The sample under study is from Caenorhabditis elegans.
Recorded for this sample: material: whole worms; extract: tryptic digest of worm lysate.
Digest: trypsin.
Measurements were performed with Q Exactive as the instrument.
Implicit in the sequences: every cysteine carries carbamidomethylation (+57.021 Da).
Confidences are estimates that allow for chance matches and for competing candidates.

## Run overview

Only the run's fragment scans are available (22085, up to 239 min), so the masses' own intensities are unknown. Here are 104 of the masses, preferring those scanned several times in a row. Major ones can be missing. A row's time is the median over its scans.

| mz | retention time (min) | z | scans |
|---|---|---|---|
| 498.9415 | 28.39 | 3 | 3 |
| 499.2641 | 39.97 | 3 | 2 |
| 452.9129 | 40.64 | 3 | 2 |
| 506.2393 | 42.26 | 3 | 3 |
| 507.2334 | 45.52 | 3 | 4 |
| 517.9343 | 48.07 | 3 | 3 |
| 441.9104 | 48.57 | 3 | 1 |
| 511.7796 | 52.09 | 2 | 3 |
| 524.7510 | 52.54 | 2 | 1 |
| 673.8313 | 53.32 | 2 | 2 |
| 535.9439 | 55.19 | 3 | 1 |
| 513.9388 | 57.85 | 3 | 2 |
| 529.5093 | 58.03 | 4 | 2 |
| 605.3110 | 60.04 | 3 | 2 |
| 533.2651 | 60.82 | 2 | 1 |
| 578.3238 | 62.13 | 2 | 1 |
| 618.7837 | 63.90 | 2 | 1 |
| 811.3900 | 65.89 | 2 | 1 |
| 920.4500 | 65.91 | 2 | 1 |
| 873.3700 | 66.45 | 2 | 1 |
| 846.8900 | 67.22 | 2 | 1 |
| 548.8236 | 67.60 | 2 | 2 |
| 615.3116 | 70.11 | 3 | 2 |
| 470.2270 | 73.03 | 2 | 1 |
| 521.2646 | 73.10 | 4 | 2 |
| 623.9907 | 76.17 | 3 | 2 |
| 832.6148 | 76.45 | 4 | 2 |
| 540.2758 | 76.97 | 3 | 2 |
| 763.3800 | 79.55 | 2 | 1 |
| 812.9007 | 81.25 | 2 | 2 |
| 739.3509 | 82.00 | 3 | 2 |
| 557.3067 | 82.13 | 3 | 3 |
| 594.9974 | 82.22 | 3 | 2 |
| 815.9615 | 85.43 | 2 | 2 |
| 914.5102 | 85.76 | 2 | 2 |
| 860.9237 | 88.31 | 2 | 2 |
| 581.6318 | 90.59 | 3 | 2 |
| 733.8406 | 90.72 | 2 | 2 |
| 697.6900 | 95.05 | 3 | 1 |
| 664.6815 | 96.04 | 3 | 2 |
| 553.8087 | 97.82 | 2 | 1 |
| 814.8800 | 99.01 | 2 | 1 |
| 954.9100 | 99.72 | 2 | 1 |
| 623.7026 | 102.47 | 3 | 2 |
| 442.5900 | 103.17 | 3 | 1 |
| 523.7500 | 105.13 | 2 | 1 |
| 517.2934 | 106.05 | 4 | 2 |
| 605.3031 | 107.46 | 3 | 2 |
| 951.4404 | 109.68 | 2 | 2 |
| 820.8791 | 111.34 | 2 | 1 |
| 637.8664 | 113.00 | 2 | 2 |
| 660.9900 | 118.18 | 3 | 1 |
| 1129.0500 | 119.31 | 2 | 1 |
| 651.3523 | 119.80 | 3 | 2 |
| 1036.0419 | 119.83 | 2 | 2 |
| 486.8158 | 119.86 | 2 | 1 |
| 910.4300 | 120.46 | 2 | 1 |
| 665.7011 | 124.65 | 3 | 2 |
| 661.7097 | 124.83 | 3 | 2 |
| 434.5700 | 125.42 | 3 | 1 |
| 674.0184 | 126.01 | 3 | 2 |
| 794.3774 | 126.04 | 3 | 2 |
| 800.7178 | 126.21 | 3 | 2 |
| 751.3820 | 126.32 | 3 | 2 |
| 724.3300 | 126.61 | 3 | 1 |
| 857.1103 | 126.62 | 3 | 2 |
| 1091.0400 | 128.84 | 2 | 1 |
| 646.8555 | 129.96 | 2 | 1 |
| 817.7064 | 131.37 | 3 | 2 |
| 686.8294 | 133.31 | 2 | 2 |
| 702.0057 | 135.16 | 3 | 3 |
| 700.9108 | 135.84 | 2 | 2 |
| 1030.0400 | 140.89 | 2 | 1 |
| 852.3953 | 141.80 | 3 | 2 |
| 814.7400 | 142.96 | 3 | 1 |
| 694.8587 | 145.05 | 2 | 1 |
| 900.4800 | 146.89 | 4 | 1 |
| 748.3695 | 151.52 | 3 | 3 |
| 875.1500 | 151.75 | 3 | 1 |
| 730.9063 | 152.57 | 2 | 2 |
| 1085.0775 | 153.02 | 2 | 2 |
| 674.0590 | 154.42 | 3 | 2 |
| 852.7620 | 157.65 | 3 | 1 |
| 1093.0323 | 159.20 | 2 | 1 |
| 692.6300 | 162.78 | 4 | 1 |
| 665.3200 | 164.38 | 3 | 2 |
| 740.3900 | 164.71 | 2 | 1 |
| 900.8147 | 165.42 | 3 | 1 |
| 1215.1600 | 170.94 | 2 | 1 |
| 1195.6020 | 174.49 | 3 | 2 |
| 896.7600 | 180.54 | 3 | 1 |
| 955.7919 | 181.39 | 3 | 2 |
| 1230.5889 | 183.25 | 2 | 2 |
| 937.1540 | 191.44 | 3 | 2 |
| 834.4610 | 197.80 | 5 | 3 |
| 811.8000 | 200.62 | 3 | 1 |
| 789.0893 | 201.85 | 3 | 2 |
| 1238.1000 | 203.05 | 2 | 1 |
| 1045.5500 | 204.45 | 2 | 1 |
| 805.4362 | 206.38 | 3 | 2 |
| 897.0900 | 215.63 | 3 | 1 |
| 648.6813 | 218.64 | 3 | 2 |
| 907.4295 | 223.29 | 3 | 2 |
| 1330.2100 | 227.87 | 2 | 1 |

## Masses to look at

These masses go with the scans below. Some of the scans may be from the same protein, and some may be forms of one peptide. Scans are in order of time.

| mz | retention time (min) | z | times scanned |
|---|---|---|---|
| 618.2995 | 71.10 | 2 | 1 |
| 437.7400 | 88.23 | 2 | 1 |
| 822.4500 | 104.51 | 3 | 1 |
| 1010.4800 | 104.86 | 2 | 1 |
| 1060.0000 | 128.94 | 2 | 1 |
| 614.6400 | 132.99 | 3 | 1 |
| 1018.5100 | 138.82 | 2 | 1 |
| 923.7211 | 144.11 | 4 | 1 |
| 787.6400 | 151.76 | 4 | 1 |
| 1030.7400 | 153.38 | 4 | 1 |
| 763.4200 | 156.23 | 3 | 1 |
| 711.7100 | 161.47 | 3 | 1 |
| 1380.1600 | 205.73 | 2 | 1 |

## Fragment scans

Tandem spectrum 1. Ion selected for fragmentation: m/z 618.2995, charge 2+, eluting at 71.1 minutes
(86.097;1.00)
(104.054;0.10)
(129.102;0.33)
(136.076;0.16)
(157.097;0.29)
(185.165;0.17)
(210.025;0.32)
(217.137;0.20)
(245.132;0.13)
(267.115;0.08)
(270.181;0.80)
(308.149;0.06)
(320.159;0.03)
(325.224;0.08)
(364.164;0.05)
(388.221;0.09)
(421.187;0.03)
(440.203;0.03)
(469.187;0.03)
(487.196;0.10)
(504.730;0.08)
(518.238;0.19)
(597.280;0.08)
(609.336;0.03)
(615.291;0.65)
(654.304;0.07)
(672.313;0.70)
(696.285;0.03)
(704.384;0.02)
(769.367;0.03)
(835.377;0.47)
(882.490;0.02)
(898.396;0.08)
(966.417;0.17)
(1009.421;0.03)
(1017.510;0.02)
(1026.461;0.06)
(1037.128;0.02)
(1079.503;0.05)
Ion assignments: 364.16 = y3 +CGK, 421.19 = y4 +G, 518.24 = y5 +P, 615.29 = y6 +P, 308.15 = y6++, 672.31 = y7 +G, 835.38 = y8 +Y, 966.42 = y9 +M, 1079.50 = y10 +L, 157.10 = b2 +GV, 270.18 = b3 +L, 129.10 = a2, 217.14 = int LM-CO, 245.13 = int LM, 469.19 = int PPGCG, 86.10 = Imm-L/I, 104.05 = Imm-M, 136.08 = Imm-Y
Possible sequences:
* GVLMYGPPGCGK, 0.99
Source protein: Probable 26S proteasome regulatory subunit 6B (rpt-3, P46502)

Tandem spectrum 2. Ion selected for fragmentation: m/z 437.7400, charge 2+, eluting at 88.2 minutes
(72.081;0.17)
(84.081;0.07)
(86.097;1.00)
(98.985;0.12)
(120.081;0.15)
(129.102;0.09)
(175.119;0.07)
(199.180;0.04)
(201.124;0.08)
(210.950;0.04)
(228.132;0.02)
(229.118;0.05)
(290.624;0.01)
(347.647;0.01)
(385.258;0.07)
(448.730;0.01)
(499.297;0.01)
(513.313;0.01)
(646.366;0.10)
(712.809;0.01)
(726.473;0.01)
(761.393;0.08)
Ion assignments: 175.12 = y1 +R, 385.26 = y3 +PL, 499.30 = y4 +N, 646.37 = y5 +F, 761.39 = y6 +D, 229.12 = b2 +ID, 201.12 = a2, 86.10 = Imm-L/I, 120.08 = Imm-F
Possible sequences:
* IDFNPLR, 0.90
Source protein: Galactokinase (tag-96, O01969)

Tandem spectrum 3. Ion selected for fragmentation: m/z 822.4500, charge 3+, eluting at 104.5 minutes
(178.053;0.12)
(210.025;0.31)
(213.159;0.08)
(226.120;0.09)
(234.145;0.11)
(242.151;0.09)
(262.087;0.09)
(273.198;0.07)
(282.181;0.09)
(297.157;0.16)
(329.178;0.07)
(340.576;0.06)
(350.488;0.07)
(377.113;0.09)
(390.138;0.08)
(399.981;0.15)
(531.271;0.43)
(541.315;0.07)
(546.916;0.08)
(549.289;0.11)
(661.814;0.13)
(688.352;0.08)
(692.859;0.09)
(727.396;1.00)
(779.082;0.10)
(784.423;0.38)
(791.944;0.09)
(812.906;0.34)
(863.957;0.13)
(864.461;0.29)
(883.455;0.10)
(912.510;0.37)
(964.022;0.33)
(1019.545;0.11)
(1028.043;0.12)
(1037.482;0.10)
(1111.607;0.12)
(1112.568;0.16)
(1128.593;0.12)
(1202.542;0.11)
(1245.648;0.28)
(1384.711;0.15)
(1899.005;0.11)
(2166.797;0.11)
Ion assignments: no ion series assigned
Possible sequences: no peptide assigned
A peptide near this m/z would explain some peaks: LPAQQSLTLQCLAQGKPVPQMR (3+), giving 282.18 = b3, 531.27 = y4, 727.40 = y6, 912.51 = y8, 1111.61 = y10, 1384.71 = y12

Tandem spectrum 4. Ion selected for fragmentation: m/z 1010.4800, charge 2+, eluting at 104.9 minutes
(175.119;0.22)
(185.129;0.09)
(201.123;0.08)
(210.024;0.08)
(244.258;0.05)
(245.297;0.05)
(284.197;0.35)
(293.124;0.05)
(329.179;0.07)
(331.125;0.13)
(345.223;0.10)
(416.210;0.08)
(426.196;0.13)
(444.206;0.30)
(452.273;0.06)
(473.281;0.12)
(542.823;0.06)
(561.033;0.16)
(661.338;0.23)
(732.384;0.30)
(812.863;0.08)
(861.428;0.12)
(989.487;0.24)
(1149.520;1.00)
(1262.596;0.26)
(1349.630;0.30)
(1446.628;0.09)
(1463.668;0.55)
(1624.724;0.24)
Ion assignments: 175.12 = y1 +R, 345.22 = y3 +AV, 473.28 = y4 +Q, 661.34 = y6 +GM, 732.38 = y7 +A, 861.43 = y8 +E, 989.49 = y9 +Q, 1149.52 = y10 +C, 1262.60 = y11 +I, 1349.63 = y12 +S, 1463.67 = y13 +N, 201.12 = b2 +IS, 329.18 = b4 +GA, 444.21 = b5 +D, 1446.63 = y13-NH3, 426.20 = b5-H2O, 416.21 = a5, 331.13 = int SGAD
Possible sequences:
* ISGADINSICQEAGMQAVR, 0.99
Source protein: Probable 26S proteasome regulatory subunit 6B (rpt-3, P46502)

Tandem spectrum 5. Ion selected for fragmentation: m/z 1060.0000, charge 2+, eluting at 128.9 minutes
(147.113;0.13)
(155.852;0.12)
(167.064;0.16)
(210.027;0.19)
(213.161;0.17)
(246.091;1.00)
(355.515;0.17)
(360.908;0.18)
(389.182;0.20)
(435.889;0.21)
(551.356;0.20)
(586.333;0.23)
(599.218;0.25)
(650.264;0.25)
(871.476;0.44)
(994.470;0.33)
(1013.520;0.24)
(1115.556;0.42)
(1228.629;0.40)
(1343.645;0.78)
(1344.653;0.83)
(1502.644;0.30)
Ion assignments: 147.11 = y1 +K, 586.33 = y5, 871.48 = y7 +WV, 1115.56 = y9 +ED, 1228.63 = y10 +L, 1343.65 = y11 +D, 246.09 = b2 +MN, 1344.65 = y11 isotope
Possible sequences:
* MNLSDDVDLEDWVARPDK with an M+1 precursor, 0.90
Source protein: Probable 26S proteasome regulatory subunit 6B (rpt-3, P46502)

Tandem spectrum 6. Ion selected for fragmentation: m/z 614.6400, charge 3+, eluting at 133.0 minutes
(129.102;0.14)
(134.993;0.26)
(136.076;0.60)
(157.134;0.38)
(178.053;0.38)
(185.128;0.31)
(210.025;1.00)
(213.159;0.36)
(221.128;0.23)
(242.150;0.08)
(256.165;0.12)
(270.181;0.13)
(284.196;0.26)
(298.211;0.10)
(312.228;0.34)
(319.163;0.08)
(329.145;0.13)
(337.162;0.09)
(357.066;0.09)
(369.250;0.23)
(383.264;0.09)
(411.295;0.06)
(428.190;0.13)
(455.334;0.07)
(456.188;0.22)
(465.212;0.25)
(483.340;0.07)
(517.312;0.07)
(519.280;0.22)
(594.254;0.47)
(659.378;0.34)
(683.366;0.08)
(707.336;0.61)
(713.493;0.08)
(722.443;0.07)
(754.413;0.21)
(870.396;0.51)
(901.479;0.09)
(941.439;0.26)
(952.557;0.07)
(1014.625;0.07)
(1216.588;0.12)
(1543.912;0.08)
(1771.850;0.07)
Ion assignments: 465.21 = y4, 594.25 = y5 +E, 707.34 = y6 +L, 870.40 = y7 +Y, 941.44 = y8 +A, 185.13 = b2 +AI, 256.17 = b3 +A, 683.37 = b7, 754.41 = b8 +A, 901.48 = b9 +F, 129.10 = y1-H2O, 157.13 = a2, 242.15 = int QI, 329.15 = int AEQ, 136.08 = Imm-Y
Possible sequences:
* AIAEQIGAFAYLECSAK, 0.99
Source protein: Ras-like GTP-binding protein rhoA (rho-1, Q22038)

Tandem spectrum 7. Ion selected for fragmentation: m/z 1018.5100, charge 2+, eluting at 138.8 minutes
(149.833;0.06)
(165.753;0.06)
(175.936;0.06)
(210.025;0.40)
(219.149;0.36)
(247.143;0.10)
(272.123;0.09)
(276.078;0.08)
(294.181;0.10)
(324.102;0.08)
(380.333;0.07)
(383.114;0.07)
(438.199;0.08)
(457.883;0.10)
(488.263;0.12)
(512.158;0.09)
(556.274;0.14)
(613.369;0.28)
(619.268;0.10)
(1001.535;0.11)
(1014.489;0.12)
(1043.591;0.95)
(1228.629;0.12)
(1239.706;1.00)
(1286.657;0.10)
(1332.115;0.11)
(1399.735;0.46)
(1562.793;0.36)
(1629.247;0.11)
Ion assignments: 613.37 = y5, 1043.59 = y9, 1239.71 = y11 +PV, 1399.74 = y12 +C, 1562.79 = y13 +Y, 619.27 = b6-H2O, 272.12 = int DGV, 294.18 = int PVP, 324.10 = int YC
Possible sequences:
* TTDGVYCPVPGYLPEVLR, 0.90
Source protein: asparaginase (C27A7.5, Q9U3P0)

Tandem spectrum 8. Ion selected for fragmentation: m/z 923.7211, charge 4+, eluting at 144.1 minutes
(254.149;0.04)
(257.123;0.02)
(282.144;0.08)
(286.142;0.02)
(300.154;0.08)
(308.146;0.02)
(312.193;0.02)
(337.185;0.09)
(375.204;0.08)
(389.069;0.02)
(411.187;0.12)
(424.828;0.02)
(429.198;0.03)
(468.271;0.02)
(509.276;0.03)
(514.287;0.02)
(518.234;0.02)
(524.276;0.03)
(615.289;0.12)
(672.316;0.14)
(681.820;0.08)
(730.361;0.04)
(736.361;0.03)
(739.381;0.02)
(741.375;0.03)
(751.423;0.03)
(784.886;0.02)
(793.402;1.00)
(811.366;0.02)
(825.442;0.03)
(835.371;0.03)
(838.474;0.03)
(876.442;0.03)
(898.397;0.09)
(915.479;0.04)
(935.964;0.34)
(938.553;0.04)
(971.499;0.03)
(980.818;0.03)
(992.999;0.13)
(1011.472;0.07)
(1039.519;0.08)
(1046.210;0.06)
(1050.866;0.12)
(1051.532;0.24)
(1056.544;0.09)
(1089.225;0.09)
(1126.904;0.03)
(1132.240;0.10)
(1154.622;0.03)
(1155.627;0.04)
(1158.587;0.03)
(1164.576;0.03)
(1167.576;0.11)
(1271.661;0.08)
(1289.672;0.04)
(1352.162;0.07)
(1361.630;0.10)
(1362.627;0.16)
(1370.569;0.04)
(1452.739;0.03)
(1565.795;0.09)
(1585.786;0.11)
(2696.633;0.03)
Against scan 1, this peptide measures about 2456.27 Da heavier. The peaks in common include that scan's y5, y6, y6++, y7 and y8.
Ion assignments: 518.23 = y5, 615.29 = y6 +P, 308.15 = y6++, 672.32 = y7 +G, 835.37 = y8 +Y, 1585.79 = y15, 793.40 = y15++, 935.96 = y18++ +GID, 1056.54 = y20++ +QI, 980.82 = y27+++, 1050.87 = y29+++ +PL, 1164.58 = y32+++ +VEL, 300.15 = b3 +EAV, 429.20 = b4 +E, 524.28 = b10++, 1289.67 = b12 +EL, 1452.74 = b13 +Y, 736.36 = y14-NH3++, 784.89 = y15-NH3++, 282.14 = b3-H2O, 411.19 = b4-H2O, 1158.59 = b11-H2O, 1271.66 = b12-H2O, 257.12 = int QQ, 312.19 = int PLT
Possible sequences:
* EAVELPLTHGELYQQIGIDPPRGVLMYGPPGCGK, 0.90
Source protein: Probable 26S proteasome regulatory subunit 6B (rpt-3, P46502)

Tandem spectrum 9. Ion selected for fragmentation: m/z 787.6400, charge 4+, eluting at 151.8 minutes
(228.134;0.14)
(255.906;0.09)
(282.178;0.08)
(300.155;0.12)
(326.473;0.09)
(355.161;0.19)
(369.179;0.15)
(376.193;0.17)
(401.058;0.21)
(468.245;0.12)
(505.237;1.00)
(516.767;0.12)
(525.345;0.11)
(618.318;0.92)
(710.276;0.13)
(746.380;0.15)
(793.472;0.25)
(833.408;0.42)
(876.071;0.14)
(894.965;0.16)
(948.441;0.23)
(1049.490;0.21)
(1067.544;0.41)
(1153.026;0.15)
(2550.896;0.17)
Ion assignments: no ion series assigned
Possible sequences: not identified

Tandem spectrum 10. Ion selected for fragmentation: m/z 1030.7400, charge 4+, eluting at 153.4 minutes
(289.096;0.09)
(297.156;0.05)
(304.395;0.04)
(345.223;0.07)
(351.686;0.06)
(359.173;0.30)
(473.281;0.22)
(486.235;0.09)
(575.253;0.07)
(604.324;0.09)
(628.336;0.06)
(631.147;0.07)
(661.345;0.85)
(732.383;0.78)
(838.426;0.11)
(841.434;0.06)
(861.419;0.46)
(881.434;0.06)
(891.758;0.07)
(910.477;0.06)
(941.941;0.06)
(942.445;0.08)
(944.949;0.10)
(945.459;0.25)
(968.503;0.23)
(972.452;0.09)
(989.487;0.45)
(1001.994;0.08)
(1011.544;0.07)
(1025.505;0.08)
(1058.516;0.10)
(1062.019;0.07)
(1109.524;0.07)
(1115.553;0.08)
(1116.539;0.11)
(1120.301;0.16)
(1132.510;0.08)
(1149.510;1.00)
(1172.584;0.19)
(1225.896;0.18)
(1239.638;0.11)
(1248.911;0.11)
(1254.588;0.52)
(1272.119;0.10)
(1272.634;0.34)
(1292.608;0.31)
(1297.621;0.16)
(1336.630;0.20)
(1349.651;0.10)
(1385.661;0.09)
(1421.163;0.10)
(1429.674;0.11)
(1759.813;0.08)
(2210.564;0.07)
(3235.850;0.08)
Ion assignments: 345.22 = y3 +AVR, 473.28 = y4 +Q, 604.32 = y5 +M, 661.35 = y6 +G, 732.38 = y7 +A, 861.42 = y8 +E, 989.49 = y9 +Q, 1149.51 = y10 +C, 575.25 = y10++, 1349.65 = y12 +SI, 1115.55 = y30+++, 359.17 = b3 +MNL, 1759.81 = b15, 1385.66 = b25++, 972.45 = y9-NH3, 486.24 = y9-H2O++, 944.95 = y18-H2O++, 289.10 = int CQ, 945.46 = y18-H2O++ isotope
Possible sequences:
* MNLSDDVDLEDWVARPDKISGADINSICQEAGMQAVR with an M+1 precursor, 0.80
* MNLSDDVDLEDWVARPDKISGADIN(+0.98)SICQEAGMQAVR, 0.10
The 1 Da shift has two readings: isotope or deamidation.
Source protein: Probable 26S proteasome regulatory subunit 6B (rpt-3, P46502)

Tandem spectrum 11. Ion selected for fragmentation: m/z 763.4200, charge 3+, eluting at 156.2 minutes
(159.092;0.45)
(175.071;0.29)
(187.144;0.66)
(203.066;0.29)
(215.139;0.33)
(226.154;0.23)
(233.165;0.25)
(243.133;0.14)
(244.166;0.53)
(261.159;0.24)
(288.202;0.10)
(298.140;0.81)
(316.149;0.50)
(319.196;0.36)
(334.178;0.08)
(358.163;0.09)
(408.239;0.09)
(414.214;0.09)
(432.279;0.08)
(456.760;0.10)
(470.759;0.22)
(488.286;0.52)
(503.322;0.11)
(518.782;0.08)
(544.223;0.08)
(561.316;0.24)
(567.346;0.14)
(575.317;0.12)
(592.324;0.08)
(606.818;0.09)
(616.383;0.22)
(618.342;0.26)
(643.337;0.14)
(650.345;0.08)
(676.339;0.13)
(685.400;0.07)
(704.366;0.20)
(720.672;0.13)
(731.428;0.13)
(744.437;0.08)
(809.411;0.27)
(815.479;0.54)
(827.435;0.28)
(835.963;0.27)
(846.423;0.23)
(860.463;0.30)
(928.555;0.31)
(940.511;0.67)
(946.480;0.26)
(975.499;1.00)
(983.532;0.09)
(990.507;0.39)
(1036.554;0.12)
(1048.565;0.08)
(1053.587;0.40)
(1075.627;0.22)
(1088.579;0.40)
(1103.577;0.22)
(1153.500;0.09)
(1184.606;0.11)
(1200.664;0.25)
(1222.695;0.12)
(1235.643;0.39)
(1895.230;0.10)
Ion assignments: 319.20 = y3 +ATK, 432.28 = y4 +I, 503.32 = y5 +A, 618.34 = y6 +D, 731.43 = y7 +I, 860.46 = y8 +E, 975.50 = y9 +D, 1088.58 = y10 +I, 1235.64 = y11 +F, 643.34 = b6, 827.44 = b8 +PS, 414.21 = b8++, 940.51 = b9 +I, 470.76 = b9++, 1053.59 = b10 +I, 1200.66 = b11 +F, 835.96 = b15++, 809.41 = b8-H2O, 1036.55 = b10-NH3, 518.78 = b10-NH3++, 592.32 = b11-NH3++
Possible sequences:
* LAKENSPSIIFIDEIDAIATK, 0.99
Source protein: Probable 26S proteasome regulatory subunit 6B (rpt-3, P46502)

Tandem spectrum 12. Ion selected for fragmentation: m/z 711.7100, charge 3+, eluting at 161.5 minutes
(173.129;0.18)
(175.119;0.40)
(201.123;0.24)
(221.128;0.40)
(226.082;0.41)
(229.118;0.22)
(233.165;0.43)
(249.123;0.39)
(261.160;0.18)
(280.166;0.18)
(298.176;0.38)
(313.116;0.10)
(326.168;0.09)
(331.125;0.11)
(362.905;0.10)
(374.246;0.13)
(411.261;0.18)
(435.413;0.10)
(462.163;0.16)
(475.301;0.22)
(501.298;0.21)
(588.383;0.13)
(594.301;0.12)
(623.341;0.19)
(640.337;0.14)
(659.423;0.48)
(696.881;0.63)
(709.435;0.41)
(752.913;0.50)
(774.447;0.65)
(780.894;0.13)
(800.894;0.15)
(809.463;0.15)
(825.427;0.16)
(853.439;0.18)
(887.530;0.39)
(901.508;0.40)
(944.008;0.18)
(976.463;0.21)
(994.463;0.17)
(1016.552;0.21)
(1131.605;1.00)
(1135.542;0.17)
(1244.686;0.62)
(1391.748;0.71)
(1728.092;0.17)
Ion assignments: 175.12 = y1 +R, 475.30 = y4 +ATK, 588.38 = y5 +I, 659.42 = y6 +A, 774.45 = y7 +D, 887.53 = y8 +I, 1131.61 = y10 +DE, 1244.69 = y11 +I, 1391.75 = y12 +F, 809.46 = y14++ +II, 901.51 = y16++ +PS, 331.13 = b3 +ENS, 226.08 = b2-H2O, 313.12 = b3-H2O, 173.13 = int SI-CO, 201.12 = int SI, 229.12 = int ID, 233.17 = int IF-CO, 261.16 = int IF, 280.17 = int PSI-H2O, 298.18 = int PSI, 374.25 = int IIF, 411.26 = int PSII
Possible sequences:
* ENSPSIIFIDEIDAIATKR with an M+1 precursor, 0.99
Source protein: Probable 26S proteasome regulatory subunit 6B (rpt-3, P46502)

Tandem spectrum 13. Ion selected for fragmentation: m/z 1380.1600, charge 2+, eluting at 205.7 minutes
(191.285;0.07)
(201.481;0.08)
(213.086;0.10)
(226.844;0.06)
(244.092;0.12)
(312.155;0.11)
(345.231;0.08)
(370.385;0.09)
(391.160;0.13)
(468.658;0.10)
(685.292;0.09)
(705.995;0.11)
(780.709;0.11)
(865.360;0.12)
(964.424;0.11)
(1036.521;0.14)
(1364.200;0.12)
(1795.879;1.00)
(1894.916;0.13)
Ion assignments: 1795.88 = y16, 1894.92 = y17 +V, 244.09 = b2 +DQ, 391.16 = b3 +F, 865.36 = b7, 964.42 = b8 +V, 685.29 = b6-NH3, 213.09 = int PD, 312.16 = int PDV
Possible sequences:
* DQFPDVYVPTVFENYVADIEVDGK, 0.60
Source protein: Ras-like GTP-binding protein rhoA (rho-1, Q22038), if the peptide is right

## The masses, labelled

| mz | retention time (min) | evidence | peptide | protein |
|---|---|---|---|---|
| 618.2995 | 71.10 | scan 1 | GVLMYGPPGCGK | rpt-3 |
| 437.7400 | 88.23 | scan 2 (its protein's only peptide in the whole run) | IDFNPLR | tag-96 (rests on one peptide) |
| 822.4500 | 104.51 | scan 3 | unlabelled | - |
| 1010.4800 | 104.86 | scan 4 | ISGADINSICQEAGMQAVR | rpt-3 |
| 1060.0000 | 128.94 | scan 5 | MNLSDDVDLEDWVARPDK with an M+1 precursor | rpt-3 |
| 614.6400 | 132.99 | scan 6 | AIAEQIGAFAYLECSAK | rho-1 |
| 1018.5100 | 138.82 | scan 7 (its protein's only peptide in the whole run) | TTDGVYCPVPGYLPEVLR | C27A7.5 (rests on one peptide) |
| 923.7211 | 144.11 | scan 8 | EAVELPLTHGELYQQIGIDPPRGVLMYGPPGCGK | rpt-3 |
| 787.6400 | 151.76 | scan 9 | unlabelled | - |
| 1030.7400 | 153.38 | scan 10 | MNLSDDVDLEDWVARPDKISGADINSICQEAGMQAVR with an M+1 precursor (uncertain) | rpt-3 |
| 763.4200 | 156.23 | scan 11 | LAKENSPSIIFIDEIDAIATK | rpt-3 |
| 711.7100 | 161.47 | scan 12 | ENSPSIIFIDEIDAIATKR with an M+1 precursor | rpt-3 |
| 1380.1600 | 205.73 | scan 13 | DQFPDVYVPTVFENYVADIEVDGK (uncertain) | rho-1, if the peptide is right |

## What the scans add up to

- Scans 1, 4, 5, 8, 10, 11 and 12: 7 peptides of Probable 26S proteasome regulatory subunit 6B (rpt-3, P46502). These scans cover residues 175-208, 249-270 and 348-384 of its 414 residues.